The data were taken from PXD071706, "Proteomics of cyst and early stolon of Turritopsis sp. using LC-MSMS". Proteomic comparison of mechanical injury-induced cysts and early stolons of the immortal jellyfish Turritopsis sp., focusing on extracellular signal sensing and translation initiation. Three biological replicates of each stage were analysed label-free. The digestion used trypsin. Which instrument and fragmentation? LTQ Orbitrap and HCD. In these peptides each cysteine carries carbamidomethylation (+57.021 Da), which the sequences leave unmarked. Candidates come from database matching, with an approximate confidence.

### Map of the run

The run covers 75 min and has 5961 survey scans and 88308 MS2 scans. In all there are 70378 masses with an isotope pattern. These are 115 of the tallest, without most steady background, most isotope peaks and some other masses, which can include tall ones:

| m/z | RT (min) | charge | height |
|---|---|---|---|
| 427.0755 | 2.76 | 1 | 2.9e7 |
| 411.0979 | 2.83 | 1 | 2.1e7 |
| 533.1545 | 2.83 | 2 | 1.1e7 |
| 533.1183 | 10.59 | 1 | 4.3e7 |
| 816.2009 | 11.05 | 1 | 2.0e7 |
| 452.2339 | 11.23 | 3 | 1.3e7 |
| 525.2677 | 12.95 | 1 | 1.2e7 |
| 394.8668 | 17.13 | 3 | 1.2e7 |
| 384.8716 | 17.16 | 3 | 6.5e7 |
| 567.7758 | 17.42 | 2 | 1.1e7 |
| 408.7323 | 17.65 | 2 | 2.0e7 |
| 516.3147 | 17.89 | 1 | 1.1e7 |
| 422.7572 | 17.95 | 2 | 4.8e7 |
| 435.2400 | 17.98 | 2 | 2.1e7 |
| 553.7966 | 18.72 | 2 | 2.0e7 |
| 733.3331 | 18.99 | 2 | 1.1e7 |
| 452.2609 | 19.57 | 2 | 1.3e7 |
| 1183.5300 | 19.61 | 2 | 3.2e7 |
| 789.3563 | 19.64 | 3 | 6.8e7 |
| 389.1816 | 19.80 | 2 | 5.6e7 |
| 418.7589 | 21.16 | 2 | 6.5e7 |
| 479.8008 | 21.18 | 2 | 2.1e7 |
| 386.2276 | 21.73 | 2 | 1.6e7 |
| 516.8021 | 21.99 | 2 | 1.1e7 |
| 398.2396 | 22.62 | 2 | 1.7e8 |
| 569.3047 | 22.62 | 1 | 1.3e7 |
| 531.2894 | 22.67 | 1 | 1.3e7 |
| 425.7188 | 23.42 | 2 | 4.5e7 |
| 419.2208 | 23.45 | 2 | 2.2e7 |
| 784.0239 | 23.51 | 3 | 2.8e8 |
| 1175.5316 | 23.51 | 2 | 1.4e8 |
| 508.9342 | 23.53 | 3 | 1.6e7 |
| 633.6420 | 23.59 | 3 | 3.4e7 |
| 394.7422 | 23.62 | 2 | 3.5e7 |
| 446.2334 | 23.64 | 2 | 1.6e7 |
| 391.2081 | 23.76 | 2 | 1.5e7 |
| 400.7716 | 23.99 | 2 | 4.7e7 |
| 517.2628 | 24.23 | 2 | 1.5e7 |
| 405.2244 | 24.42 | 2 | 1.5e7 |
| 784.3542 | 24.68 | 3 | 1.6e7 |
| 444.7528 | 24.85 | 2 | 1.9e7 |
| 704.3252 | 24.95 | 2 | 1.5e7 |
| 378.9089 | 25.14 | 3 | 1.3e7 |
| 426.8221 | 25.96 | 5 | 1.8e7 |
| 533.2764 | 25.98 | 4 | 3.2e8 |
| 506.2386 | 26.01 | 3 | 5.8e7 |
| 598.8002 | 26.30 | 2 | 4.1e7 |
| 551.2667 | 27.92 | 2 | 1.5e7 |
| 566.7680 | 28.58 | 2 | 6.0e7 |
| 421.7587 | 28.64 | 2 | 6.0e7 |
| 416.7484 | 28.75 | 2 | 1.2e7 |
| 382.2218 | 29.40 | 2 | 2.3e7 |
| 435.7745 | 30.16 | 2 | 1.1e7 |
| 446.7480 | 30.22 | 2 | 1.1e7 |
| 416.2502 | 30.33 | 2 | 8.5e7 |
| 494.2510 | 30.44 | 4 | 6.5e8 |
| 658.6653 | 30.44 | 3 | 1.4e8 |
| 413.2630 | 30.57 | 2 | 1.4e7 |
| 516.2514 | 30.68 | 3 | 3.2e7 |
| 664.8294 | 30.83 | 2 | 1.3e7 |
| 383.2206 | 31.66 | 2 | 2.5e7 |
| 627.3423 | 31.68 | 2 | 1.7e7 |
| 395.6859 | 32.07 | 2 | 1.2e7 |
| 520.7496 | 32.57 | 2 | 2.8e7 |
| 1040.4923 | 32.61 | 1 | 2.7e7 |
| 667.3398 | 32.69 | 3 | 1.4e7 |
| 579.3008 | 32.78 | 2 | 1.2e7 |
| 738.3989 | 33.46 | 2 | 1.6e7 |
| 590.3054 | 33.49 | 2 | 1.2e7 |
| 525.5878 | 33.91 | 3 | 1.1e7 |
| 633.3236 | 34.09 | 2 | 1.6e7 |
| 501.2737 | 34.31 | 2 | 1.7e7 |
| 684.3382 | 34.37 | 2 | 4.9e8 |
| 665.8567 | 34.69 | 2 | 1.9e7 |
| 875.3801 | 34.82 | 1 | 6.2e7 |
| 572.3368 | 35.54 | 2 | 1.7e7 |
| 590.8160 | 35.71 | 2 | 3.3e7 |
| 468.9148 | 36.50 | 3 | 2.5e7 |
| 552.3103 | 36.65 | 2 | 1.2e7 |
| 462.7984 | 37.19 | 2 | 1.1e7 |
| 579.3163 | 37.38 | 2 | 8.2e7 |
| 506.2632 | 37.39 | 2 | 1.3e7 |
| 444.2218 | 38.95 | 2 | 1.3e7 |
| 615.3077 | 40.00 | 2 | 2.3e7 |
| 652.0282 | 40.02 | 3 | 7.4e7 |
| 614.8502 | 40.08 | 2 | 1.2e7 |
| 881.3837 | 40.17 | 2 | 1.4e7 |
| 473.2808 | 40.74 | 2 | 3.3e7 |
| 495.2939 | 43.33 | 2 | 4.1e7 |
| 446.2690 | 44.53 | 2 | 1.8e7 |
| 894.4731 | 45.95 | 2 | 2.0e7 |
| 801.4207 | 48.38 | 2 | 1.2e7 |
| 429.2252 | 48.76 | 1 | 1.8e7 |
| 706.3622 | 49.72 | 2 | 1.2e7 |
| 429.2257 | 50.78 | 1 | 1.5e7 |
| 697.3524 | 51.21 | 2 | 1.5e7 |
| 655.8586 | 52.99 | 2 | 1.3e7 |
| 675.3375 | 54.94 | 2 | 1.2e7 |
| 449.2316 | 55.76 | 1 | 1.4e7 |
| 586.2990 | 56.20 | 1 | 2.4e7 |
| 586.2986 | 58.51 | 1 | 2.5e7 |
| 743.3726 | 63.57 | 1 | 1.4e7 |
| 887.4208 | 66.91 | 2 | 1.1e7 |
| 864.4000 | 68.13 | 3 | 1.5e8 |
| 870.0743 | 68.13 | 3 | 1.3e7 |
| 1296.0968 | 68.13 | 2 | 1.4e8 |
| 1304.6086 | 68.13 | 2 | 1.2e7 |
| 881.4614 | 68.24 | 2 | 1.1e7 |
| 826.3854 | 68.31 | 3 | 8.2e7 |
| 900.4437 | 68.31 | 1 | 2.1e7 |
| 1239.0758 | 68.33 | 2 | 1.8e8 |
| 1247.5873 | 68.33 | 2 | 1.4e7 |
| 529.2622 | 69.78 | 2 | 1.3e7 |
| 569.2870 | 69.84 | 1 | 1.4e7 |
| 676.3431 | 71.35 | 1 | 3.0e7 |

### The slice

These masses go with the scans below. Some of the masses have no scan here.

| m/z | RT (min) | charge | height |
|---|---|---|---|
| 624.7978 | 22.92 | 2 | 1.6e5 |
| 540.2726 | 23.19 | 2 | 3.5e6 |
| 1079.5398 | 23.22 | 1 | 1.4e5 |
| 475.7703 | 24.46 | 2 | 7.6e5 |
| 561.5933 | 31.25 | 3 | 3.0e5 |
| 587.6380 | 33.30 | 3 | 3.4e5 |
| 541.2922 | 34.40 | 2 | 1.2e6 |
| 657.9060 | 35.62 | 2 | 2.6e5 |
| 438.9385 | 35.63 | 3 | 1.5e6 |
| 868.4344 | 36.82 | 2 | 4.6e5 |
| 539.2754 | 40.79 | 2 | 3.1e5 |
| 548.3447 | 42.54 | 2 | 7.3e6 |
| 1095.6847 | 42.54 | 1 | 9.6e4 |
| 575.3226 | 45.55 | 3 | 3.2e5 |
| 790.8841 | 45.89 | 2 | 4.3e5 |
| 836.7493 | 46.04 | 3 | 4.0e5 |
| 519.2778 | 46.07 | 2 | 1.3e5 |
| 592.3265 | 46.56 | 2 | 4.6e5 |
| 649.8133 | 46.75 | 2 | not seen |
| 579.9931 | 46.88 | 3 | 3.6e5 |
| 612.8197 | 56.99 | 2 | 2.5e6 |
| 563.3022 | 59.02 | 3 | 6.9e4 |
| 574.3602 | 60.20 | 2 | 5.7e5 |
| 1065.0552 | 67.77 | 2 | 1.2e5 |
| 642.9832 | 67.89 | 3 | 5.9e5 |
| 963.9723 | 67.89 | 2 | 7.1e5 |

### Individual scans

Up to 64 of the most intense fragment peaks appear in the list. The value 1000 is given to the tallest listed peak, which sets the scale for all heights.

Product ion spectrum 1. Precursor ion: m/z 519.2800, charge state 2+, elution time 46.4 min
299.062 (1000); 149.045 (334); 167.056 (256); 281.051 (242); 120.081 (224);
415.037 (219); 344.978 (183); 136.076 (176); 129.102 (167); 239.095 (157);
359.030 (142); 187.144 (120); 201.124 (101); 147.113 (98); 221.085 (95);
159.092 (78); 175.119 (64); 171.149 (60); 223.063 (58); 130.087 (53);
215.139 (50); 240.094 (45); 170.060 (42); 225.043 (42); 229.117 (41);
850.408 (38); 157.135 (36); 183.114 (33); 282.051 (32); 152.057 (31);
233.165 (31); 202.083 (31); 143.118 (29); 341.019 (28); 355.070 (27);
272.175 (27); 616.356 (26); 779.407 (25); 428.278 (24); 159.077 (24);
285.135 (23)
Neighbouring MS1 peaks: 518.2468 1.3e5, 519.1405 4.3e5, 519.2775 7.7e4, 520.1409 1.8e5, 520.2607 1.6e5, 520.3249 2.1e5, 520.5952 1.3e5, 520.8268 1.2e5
Putative peptide: no confident match

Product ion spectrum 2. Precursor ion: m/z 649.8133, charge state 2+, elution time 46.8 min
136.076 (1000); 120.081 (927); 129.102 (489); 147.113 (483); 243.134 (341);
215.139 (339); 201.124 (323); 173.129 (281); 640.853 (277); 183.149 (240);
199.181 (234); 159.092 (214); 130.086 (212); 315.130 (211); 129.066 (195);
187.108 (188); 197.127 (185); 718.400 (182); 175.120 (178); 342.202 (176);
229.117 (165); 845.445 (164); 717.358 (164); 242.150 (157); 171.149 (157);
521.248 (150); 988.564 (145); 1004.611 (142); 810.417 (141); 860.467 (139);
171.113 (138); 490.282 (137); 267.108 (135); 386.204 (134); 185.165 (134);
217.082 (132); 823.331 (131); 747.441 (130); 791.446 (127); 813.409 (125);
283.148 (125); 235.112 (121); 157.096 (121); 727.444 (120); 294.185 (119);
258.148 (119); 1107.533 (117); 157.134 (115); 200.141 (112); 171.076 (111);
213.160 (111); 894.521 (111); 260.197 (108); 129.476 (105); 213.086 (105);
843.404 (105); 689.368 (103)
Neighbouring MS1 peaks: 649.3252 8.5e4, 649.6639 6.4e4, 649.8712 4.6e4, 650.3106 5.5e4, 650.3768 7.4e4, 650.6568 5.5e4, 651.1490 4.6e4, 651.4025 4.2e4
Putative peptide: unassigned

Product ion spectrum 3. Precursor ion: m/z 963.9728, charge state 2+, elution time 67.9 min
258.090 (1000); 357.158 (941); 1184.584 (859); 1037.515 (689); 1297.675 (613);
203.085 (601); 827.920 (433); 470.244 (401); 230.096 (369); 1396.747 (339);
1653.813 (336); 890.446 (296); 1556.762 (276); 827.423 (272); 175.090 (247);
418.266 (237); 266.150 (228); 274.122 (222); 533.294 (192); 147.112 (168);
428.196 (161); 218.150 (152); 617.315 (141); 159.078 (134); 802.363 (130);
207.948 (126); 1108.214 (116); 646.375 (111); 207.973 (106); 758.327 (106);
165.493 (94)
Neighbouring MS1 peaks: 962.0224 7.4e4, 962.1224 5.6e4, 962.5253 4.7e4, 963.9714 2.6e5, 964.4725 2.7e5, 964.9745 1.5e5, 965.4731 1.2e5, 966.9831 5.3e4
Putative peptide: MAAPCVLFFDELDSIAK 99%
Peak annotations:
y1	147.11
a2	175.09
b2	203.09
y2	218.15
int. PC-CO	230.10
int. PC	258.09
b3	274.12
int. PCV	357.16
y4	418.27
int. APCV	428.20
int. PCVL	470.24
y5	533.29
int. PCVLF	617.32
y6	646.38
y14++	827.42
y14++ isotope	827.92
y8	890.45
y10	1184.58
y11	1297.68
y12	1396.75
y13	1556.76
y14	1653.81

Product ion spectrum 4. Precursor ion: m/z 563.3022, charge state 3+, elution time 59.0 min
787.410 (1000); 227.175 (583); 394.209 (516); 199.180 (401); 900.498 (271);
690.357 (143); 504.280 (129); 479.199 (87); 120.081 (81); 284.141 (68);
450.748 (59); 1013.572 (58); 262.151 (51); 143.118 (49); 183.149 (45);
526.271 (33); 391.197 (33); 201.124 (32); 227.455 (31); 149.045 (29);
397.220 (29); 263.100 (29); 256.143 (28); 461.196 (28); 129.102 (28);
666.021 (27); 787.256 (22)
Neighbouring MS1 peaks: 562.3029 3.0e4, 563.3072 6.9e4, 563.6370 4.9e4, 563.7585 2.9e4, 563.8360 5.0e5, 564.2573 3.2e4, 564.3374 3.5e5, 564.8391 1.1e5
Putative peptide: no reliable match

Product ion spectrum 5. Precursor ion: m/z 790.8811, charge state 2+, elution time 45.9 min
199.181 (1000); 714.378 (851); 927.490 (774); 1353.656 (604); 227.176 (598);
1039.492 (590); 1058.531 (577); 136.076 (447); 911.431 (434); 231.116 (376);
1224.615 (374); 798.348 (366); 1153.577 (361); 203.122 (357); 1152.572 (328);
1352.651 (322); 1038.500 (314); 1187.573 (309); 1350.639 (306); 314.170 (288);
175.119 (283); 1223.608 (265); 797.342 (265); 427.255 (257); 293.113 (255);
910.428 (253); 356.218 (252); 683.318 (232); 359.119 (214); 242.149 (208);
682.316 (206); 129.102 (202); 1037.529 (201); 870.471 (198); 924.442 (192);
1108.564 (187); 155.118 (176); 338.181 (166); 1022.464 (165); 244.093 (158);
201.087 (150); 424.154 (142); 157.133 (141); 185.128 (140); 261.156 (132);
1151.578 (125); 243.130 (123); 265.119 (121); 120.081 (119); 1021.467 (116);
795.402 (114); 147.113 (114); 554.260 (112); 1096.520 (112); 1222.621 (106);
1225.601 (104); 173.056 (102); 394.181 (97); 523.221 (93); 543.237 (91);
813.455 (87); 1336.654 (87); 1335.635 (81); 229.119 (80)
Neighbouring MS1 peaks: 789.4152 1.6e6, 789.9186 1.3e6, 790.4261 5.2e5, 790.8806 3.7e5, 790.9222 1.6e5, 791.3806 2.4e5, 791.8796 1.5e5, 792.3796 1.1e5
Putative peptide: VMYEMGGVPEELAR 99%
Peak annotations:
immonium Y	136.08
y1	175.12
a2	203.12
b2	231.12
int. ELA	314.17
b3	394.18
int. MYE	424.15
b4	523.22
y6	714.38
y7	813.46
y8	870.47
y9	927.49
y10	1058.53
y11	1187.57
y12	1350.64
Looks chimeric with: LIEALQLDQSEYR [z=2] - b2 227.18, y2 338.18, b3 356.22, b4 427.26, y4 554.26, y5 682.32, y6 797.34, y7 910.43

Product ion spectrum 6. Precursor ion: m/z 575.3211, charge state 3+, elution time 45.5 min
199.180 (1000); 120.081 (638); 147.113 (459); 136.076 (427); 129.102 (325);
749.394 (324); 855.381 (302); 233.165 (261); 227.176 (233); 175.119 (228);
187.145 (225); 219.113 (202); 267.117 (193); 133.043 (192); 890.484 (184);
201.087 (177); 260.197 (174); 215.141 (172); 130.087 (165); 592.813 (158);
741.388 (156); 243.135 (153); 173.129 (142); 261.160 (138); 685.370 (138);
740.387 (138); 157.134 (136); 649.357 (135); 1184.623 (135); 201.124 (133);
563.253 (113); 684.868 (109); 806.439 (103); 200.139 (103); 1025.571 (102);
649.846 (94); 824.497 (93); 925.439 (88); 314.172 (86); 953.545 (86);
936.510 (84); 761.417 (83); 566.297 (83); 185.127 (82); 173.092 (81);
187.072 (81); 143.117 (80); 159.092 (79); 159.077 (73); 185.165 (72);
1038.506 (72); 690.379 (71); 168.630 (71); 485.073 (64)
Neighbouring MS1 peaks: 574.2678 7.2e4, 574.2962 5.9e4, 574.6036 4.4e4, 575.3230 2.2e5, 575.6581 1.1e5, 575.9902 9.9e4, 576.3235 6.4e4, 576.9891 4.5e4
Putative peptide: LIEALCAEHSINLLK 99%
Peak annotations:
y1-H2O	129.10
y1-NH3	130.09
immonium C(cam)	133.04
y1	147.11
y3++	187.15
a2	199.18
b2	227.18
y2	260.20
int. IEA	314.17
y10++	592.81
y11++	649.36
y12++	684.87
y12++ isotope	685.37
y13-H2O++	740.39
y13++	749.39
y7	824.50
y8-NH3	936.51
y8	953.55
y10	1184.62

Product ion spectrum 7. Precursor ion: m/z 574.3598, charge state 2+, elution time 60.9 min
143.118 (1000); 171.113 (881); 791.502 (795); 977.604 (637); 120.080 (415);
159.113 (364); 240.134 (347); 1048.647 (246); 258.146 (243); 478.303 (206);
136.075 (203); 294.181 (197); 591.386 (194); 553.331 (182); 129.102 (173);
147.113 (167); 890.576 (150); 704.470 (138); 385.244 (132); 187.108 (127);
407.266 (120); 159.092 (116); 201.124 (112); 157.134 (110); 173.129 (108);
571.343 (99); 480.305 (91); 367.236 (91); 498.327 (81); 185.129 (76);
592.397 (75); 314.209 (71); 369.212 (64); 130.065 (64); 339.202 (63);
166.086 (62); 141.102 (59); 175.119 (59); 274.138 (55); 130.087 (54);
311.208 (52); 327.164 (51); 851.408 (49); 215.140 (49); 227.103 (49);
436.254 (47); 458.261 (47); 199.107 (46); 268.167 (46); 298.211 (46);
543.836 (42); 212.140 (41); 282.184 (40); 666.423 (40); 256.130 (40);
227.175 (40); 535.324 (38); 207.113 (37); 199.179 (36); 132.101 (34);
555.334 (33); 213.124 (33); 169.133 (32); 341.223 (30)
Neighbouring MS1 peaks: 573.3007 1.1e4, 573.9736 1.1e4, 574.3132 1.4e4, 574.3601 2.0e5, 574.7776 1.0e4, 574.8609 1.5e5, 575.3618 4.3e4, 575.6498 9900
Putative peptide: VASVSLLALFK 99%
Peak annotations:
immonium F	120.08
y1-H2O	129.10
y1-NH3	130.09
a2	143.12
y1	147.11
int. LA-CO	157.13
int. SV-CO	159.11
b2	171.11
int. SL-CO	173.13
int. LA	185.13
int. SV	187.11
int. LL-CO	199.18
int. SL	201.12
int. LL	227.18
b3-H2O	240.13
int. SVS-H2O	256.13
b3	258.15
int. SVS	274.14
y2	294.18
int. LLA	298.21
int. SLL	314.21
b4-H2O	339.20
int. SLLA	385.24
y3	407.27
y4	478.30
y9-H2O++	480.31
y5	591.39
y6	704.47
y7	791.50
y8	890.58
y9	977.60
y10	1048.65

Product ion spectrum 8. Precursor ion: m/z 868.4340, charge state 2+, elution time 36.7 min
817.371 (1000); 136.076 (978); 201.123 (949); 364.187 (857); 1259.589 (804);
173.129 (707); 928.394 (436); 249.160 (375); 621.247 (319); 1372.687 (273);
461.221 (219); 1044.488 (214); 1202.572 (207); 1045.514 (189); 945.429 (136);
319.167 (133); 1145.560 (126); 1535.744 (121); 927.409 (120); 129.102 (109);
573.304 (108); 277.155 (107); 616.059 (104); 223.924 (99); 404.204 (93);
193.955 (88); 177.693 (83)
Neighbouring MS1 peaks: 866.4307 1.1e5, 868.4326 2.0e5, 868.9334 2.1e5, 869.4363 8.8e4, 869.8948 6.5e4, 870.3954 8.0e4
Putative peptide: TVYIGGTVQPVCGPCK 99%
Peak annotations:
y1-H2O	129.10
immonium Y	136.08
a2	173.13
b2	201.12
int. YI-CO	249.16
int. YI	277.16
b3	364.19
y3	404.20
y4	461.22
b6-H2O	573.30
y5	621.25
y7	817.37
y8-NH3	928.39
y8	945.43
y9	1044.49
y10	1145.56
y11	1202.57
y12	1259.59
y13	1372.69
y14	1535.74

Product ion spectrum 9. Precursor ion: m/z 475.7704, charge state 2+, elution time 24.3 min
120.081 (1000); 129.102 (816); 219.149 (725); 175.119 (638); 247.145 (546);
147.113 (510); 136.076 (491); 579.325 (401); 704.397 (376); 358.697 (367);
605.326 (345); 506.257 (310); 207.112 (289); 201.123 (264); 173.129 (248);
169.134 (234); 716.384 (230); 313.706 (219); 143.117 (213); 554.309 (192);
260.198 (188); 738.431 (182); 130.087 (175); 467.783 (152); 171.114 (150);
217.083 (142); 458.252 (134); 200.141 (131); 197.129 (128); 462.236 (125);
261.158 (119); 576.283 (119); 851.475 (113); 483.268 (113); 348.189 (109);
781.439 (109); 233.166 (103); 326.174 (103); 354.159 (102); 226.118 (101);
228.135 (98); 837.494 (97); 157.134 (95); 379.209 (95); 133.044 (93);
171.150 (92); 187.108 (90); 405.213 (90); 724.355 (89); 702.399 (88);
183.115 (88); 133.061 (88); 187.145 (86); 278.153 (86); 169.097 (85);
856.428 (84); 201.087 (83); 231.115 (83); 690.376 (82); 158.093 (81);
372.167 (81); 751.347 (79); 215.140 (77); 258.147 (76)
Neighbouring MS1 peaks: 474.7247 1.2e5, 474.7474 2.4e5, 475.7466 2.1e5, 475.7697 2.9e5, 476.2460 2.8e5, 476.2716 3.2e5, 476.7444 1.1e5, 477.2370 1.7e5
Putative peptide: VFVVTGSNK 99%
Peak annotations:
immonium F	120.08
y1-H2O	129.10
y1-NH3	130.09
y1	147.11
a2	219.15
b2	247.15
int. VTG	258.15
y2	261.16
y3	348.19
y4	405.21
y5	506.26
y6	605.33
b7	690.38
y7	704.40
y8	851.48

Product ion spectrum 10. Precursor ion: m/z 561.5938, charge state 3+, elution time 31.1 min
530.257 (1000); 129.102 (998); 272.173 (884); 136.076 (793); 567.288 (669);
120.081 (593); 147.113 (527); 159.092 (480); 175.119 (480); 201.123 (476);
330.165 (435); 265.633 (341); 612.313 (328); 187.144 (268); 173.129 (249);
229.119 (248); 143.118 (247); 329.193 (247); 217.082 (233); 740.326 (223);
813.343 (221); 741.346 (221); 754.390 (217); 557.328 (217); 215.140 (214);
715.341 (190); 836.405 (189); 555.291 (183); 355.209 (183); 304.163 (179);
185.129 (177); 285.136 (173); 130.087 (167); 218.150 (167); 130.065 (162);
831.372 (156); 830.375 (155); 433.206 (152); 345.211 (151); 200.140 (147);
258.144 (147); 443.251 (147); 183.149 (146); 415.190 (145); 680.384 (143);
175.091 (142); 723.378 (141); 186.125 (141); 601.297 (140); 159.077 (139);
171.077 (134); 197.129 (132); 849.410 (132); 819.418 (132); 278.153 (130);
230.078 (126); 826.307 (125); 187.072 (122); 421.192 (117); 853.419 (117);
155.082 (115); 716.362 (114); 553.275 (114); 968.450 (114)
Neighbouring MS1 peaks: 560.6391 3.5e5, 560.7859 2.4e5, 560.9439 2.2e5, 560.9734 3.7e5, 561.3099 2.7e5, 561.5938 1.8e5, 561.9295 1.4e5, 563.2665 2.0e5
Putative peptide: FKDYADIDNAPEER 99%
Peak annotations:
immonium F	120.08
immonium Y	136.08
y1	175.12
y4++	265.63
y2	304.16
y3-H2O	415.19
y3	433.21
y4	530.26
y5	601.30
y6	715.34
b6	740.33
y7-NH3	813.34
y7	830.38
y7 isotope	831.37
b7	853.42
b8	968.45

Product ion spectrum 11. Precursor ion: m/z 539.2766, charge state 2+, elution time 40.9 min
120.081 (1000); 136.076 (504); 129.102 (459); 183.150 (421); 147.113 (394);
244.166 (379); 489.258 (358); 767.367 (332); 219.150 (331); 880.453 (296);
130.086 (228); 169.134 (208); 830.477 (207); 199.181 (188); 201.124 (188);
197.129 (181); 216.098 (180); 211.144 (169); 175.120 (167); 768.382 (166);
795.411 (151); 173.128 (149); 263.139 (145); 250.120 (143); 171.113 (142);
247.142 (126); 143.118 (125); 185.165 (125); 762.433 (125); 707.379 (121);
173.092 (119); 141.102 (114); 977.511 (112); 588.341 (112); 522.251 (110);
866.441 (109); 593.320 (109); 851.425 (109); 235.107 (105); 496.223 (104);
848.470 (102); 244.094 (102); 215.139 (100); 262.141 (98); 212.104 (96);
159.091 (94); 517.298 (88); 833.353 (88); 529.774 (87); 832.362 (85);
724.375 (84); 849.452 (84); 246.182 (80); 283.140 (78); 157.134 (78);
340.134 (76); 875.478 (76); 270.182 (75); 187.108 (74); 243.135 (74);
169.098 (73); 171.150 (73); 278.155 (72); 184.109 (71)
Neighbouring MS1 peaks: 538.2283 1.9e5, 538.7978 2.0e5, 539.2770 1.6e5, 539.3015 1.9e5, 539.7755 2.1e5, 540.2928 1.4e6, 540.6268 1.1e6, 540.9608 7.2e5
Putative peptide: NPAAMALFDK 99%
Peak annotations:
immonium F	120.08
y1-H2O	129.10
y1-NH3	130.09
y1	147.11
a2	184.11
b2	212.10
y2	262.14
b3	283.14
y6	724.38
y7	795.41
y8	866.44

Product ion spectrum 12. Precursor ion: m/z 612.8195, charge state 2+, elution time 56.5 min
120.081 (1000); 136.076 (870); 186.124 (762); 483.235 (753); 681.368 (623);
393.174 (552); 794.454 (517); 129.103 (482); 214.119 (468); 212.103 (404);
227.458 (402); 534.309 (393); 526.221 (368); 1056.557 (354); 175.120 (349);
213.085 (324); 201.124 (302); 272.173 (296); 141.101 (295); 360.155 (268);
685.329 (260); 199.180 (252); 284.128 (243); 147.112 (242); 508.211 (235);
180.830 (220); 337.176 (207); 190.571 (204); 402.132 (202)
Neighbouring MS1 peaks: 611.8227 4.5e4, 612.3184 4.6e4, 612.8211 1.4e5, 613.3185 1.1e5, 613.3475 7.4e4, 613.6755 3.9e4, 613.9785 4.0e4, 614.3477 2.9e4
Putative peptide: APDFLFYVPR 90%
Peak annotations:
immonium F	120.08
immonium Y	136.08
a2	141.10
y1	175.12
y2	272.17
b3	284.13
int. PDF	360.16
y4	534.31
y5	681.37
y6	794.45
y8	1056.56

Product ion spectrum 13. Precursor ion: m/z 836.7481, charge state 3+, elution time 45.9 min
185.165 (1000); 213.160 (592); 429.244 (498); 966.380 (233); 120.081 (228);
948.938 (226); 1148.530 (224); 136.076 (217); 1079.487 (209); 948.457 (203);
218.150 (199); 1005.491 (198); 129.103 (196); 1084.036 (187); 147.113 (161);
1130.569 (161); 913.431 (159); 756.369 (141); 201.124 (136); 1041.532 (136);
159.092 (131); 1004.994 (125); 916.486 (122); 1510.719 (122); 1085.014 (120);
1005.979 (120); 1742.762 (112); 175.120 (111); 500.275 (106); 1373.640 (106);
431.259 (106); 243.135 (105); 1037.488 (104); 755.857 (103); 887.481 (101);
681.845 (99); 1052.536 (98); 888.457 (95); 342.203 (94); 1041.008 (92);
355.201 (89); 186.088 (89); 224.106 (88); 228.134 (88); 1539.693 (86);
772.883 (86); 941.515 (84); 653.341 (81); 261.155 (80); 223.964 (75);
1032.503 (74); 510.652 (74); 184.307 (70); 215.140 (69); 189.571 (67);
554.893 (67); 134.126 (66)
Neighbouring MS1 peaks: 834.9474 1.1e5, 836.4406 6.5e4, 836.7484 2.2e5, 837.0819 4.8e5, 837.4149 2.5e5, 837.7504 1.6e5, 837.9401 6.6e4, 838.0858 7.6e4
Putative peptide: VLESAIANAEHNEGADIDDLNVAK 90%
Peak annotations:
y1-H2O	129.10
y1	147.11
a2	185.17
int. AN	186.09
y2-NH3	201.12
b2	213.16
int. LE-CO	215.14
y2	218.15
int. LN	228.13
int. LE	243.14
b3	342.20
y4	431.26
b5	500.28
y14++	755.86
y8	887.48
y18++	948.46
y19++	1004.99
y19++ isotope	1005.49
y21++	1084.04
y11	1130.57
y22++	1148.53
y13	1373.64
y14	1510.72

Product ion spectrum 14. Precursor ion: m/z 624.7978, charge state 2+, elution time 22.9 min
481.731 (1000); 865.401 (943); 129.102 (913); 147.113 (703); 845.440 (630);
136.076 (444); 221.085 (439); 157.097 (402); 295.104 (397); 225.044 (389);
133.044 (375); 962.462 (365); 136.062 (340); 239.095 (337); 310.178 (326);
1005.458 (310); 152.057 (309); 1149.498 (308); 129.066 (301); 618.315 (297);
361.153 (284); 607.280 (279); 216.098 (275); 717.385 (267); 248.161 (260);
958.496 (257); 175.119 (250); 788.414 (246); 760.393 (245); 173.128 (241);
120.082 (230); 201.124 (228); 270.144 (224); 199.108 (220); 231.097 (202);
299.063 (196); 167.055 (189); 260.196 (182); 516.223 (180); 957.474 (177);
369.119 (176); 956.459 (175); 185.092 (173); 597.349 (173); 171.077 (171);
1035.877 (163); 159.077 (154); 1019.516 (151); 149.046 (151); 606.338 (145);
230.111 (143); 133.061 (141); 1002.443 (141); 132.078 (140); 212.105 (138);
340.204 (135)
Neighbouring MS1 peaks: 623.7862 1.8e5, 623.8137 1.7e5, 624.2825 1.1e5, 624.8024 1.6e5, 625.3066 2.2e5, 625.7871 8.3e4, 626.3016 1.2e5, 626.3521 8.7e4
Putative peptide: VGSCGAVNEDIK 99%
Peak annotations:
a2	129.10
immonium C(cam)	133.04
y1	147.11
b2	157.10
y2	260.20
y5	618.32
y6	717.39
y7	788.41
y8	845.44
y9	1005.46
y11	1149.50

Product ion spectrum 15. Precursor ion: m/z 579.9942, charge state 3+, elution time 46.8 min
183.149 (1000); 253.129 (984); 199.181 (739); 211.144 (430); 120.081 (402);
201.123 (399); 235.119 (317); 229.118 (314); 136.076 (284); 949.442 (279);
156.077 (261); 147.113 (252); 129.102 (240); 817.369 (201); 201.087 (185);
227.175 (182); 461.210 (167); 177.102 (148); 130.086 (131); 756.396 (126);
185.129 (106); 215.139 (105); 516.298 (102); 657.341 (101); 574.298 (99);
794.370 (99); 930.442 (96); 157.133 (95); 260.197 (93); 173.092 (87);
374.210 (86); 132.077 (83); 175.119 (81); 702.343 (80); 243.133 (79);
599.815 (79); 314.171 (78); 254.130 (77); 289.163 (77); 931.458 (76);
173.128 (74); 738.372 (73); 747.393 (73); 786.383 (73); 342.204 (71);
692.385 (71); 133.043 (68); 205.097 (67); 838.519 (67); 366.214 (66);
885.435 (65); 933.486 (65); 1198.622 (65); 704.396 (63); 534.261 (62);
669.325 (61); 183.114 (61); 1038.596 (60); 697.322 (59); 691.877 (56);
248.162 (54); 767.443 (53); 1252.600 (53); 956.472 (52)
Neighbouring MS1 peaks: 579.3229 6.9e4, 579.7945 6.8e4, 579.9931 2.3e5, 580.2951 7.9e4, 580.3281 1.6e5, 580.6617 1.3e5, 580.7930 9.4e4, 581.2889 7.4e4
Putative peptide: no reliable match

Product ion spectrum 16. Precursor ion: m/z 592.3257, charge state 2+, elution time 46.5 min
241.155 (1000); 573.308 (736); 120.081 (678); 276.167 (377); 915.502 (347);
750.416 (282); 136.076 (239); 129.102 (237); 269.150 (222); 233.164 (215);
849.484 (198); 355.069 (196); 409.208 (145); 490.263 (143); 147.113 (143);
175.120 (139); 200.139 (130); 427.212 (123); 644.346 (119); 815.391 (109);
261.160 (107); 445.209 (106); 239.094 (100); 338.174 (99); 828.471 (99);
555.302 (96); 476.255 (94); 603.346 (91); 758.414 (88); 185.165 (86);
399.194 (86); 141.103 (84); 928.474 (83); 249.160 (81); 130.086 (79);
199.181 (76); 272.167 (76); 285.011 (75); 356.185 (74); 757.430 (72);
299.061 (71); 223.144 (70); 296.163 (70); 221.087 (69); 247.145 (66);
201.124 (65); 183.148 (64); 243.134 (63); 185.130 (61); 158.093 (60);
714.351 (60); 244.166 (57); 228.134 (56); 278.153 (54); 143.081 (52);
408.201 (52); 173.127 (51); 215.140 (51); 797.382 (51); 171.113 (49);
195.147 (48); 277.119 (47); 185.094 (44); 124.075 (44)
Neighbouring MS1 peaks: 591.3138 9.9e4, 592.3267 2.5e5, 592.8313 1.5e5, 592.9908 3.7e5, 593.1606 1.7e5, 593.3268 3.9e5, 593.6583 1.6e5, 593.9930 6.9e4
Putative peptide: [Delta:H(2)C(2)]-EISALAPPTMK 85%
Peak annotations:
y1-H2O	129.10
y1-NH3	130.09
y1	147.11
a2	241.16
b2	269.15
y2	278.15
int. PPT	296.16
b3-H2O	338.17
b3	356.19
b4-H2O	409.21
y4	476.26
y5-H2O	555.30
y5	573.31
y6	644.35
y7	757.43
y8	828.47
y9	915.50

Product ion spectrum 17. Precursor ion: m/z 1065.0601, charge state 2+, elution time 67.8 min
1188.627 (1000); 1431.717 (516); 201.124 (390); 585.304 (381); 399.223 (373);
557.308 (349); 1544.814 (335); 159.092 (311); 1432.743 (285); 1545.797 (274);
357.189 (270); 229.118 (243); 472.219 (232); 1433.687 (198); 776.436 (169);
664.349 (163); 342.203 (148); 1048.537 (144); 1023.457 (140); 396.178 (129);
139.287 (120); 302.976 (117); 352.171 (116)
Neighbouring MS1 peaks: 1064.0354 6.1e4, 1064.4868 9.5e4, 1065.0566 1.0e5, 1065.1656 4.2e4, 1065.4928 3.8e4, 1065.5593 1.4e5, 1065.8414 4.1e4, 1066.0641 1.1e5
Putative peptide: DIIGWIDQPSVELSNALMK 90%
Peak annotations:
immonium W	159.09
a2	201.12
b2	229.12
b3	342.20
b4	399.22
int. GWID	472.22
a5	557.31
b5	585.30
y7	776.44
y11	1188.63
y13	1431.72
y14	1544.81

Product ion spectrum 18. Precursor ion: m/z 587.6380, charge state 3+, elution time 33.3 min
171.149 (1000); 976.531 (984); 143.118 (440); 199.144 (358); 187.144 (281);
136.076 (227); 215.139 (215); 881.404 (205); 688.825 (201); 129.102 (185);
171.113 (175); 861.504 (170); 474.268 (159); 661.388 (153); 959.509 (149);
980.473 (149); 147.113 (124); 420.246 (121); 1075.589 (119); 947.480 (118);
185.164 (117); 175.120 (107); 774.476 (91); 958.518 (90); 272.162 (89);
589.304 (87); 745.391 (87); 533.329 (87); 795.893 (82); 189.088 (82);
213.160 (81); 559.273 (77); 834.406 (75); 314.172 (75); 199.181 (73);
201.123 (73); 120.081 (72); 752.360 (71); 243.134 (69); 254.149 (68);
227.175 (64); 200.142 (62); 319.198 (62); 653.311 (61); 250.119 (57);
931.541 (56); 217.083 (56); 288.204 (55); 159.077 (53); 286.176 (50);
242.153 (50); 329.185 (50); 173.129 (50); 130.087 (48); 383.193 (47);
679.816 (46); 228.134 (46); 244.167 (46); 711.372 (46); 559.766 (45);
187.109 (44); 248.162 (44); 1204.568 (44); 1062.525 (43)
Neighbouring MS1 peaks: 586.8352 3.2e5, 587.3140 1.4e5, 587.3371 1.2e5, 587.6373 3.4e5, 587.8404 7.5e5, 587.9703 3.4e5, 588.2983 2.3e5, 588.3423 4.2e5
Putative peptide: GITIATSHVEYDTPTR 99%
Peak annotations:
immonium Y	136.08
a2	143.12
b2	171.11
y1	175.12
a3	244.17
b3-H2O	254.15
b3	272.16
int. TIA	286.18
y4	474.27
y9++	559.27
y5	589.30
y11++	653.31
y12-H2O++	679.82
y12++	688.83
y6	752.36
y14++	795.89
y7	881.40
y8	980.47
y10	1204.57

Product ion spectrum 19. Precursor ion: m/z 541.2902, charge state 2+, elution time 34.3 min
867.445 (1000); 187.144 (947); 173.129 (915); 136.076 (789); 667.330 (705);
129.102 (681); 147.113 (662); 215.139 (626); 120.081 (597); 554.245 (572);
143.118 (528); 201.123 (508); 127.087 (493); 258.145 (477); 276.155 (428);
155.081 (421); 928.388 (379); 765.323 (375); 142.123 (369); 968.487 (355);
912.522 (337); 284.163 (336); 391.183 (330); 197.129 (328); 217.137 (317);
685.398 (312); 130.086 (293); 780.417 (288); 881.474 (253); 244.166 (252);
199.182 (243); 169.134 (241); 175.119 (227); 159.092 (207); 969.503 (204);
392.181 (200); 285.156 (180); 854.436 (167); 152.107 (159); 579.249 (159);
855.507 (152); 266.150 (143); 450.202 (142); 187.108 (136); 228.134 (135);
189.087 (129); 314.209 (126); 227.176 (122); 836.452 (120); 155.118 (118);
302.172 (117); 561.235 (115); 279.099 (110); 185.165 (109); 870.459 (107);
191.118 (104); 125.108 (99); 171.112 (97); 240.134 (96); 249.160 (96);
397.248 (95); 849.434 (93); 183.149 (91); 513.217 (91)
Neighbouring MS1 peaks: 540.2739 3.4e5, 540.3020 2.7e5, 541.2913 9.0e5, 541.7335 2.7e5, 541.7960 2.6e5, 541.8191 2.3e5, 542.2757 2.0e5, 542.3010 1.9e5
Putative peptide: LTSILYDEK 99%
Peak annotations:
y1-H2O	129.10
y1-NH3	130.09
immonium Y	136.08
y1	147.11
int. SI-CO	173.13
a2	187.14
int. TS	189.09
b2-H2O	197.13
int. IL-CO	199.18
int. SI	201.12
b2	215.14
int. IL	227.18
y2-H2O	258.15
y2	276.16
int. YD	279.10
b3-H2O	284.16
b3	302.17
int. SIL	314.21
y3	391.18
int. LYD	392.18
b4-H2O	397.25
y4	554.25
y5	667.33
y6	780.42
y7-H2O	849.43
y7	867.45
y8	968.49

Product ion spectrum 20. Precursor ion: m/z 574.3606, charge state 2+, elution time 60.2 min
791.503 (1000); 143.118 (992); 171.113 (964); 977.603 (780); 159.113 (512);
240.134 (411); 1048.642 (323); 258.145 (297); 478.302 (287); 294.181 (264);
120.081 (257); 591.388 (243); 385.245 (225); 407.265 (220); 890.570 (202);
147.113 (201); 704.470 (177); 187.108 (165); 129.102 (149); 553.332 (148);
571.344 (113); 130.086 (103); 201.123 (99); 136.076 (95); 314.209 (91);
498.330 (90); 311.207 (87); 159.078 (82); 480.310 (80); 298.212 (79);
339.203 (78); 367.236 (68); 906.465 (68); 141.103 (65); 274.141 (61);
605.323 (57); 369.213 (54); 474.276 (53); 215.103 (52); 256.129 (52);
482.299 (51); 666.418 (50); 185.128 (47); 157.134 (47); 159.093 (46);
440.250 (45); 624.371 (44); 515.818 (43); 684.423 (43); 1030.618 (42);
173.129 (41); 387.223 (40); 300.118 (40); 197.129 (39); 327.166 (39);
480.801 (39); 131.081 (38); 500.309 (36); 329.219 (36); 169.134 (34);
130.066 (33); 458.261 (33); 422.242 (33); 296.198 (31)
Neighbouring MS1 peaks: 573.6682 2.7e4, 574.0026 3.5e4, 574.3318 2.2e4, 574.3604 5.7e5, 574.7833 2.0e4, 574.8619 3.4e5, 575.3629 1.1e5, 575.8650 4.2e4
Same precursor as scan 7. The peaks in common include scan 7's y3, y4, y5, y6, y7, y8, y9 and y10.
Putative peptide: VASVSLLALFK 99%
Peak annotations:
immonium F	120.08
y1-H2O	129.10
y1-NH3	130.09
int. AS-CO	131.08
a2	143.12
y1	147.11
int. LA-CO	157.13
int. AS	159.08
int. SV-CO	159.11
b2	171.11
int. SL-CO	173.13
int. LA	185.13
int. SV	187.11
int. SL	201.12
b3-H2O	240.13
int. SVS-H2O	256.13
b3	258.15
int. SVS	274.14
y2	294.18
y5++	296.20
int. LLA	298.21
int. SLL	314.21
b4-H2O	339.20
int. SLLA	385.25
int. SVSL	387.22
y3	407.27
y4	478.30
y10-H2O++	515.82
y5	591.39
y6	704.47
y7	791.50
y8	890.57
y9	977.60
y10	1048.64

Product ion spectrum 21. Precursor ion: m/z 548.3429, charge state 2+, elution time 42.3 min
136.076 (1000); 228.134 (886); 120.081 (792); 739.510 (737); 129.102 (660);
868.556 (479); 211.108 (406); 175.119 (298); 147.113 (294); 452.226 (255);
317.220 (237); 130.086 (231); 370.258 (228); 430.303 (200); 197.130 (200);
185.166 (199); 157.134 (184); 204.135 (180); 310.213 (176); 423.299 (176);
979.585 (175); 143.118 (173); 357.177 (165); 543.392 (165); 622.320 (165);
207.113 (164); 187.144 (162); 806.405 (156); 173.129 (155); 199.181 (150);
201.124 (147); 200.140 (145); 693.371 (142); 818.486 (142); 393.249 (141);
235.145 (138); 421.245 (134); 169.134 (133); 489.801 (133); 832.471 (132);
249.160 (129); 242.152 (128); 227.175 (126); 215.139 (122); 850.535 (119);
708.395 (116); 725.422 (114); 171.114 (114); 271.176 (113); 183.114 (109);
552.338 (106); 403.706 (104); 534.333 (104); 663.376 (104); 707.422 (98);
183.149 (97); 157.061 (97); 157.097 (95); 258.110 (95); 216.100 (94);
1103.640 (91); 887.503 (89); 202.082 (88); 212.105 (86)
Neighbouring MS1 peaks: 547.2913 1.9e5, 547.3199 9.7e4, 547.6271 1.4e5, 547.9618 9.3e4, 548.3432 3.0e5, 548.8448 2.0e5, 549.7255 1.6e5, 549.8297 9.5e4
Putative peptide: VQEPVLLLGK 99%
Peak annotations:
y1-H2O	129.10
y1-NH3	130.09
y1	147.11
a2	200.14
y2	204.14
b2-NH3	211.11
b2	228.13
int. PVL	310.21
y3	317.22
b3	357.18
y7++	370.26
int. PVLL	423.30
y4	430.30
y9-H2O++	489.80
y5	543.39
y7	739.51
y8-H2O	850.54
y8	868.56
y9-NH3	979.59

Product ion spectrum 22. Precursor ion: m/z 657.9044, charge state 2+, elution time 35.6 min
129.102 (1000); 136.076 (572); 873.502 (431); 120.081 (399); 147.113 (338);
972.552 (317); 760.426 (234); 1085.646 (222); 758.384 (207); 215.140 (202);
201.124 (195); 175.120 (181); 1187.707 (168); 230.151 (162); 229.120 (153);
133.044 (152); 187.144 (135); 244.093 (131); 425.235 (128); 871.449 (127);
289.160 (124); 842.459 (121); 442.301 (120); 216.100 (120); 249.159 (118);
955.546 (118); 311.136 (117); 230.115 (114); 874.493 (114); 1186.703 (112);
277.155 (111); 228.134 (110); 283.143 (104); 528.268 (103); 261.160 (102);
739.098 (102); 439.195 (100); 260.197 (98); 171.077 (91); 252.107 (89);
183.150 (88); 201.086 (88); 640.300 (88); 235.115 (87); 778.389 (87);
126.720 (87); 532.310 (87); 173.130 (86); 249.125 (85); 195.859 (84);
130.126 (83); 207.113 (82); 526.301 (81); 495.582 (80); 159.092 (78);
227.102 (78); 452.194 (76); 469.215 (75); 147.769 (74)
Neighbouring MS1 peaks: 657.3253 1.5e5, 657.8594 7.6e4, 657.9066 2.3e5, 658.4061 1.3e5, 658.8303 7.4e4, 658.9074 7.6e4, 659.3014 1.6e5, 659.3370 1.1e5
Putative peptide: KTLVLLDNASIK 99%
Peak annotations:
y1-H2O	129.10
y1	147.11
b2	230.15
y2	260.20
b4	442.30
y5	532.31
y7	760.43
y8	873.50
y9-NH3	955.55
y10	1085.65
y11	1186.70

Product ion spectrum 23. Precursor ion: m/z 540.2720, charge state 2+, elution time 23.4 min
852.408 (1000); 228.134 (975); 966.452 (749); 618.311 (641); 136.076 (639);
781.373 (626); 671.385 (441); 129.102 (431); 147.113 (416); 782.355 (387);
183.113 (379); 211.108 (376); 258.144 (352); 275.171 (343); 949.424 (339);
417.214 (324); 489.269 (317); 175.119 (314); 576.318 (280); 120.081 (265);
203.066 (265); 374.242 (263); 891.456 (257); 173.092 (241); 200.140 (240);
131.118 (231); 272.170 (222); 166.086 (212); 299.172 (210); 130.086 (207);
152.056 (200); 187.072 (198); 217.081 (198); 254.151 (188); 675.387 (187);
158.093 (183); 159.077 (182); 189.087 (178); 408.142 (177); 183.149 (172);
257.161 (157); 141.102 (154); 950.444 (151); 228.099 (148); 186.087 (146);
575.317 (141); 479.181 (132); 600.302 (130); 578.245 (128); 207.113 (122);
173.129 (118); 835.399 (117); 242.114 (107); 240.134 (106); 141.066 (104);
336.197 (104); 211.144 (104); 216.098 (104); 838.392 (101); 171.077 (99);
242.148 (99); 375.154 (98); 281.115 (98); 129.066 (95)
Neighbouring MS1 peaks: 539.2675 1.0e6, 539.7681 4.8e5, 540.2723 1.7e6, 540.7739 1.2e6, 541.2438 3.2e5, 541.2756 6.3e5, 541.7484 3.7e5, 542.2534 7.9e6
Putative peptide: INAYEDVQK 99%
Peak annotations:
y1-H2O	129.10
y1-NH3	130.09
immonium Y	136.08
y1	147.11
int. NA-CO	158.09
int. NA	186.09
a2	200.14
b2-NH3	211.11
b2	228.13
y2-H2O	257.16
y2-NH3	258.14
y2	275.17
b3	299.17
y3	374.24
int. YED	408.14
int. AYED	479.18
y4	489.27
y5-H2O	600.30
y5	618.31
y6	781.37
y7	852.41
y8-NH3	949.42
y8	966.45

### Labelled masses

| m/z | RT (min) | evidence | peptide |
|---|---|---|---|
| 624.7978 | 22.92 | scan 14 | VGSCGAVNEDIK |
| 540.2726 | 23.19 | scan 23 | INAYEDVQK |
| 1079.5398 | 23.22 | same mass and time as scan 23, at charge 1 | INAYEDVQK |
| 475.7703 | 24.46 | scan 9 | VFVVTGSNK |
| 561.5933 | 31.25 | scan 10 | FKDYADIDNAPEER |
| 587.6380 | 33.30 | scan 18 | GITIATSHVEYDTPTR |
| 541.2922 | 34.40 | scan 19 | LTSILYDEK |
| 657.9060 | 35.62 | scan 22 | KTLVLLDNASIK |
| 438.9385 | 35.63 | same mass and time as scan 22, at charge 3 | KTLVLLDNASIK |
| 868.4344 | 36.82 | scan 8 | TVYIGGTVQPVCGPCK |
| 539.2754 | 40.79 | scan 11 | NPAAMALFDK |
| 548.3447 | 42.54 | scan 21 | VQEPVLLLGK |
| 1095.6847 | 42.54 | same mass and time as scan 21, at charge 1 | VQEPVLLLGK |
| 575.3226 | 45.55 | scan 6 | LIEALCAEHSINLLK |
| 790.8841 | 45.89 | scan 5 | VMYEMGGVPEELAR |
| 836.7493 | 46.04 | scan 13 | VLESAIANAEHNEGADIDDLNVAK |
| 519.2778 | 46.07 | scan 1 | not assigned |
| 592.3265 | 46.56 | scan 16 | [Delta:H(2)C(2)]-EISALAPPTMK |
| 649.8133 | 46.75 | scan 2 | not assigned |
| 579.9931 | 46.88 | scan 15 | not assigned |
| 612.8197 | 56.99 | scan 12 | APDFLFYVPR |
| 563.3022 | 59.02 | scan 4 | not assigned |
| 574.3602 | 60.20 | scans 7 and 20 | VASVSLLALFK |
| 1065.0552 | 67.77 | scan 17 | DIIGWIDQPSVELSNALMK |
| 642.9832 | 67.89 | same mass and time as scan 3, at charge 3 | MAAPCVLFFDELDSIAK |
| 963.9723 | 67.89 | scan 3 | MAAPCVLFFDELDSIAK |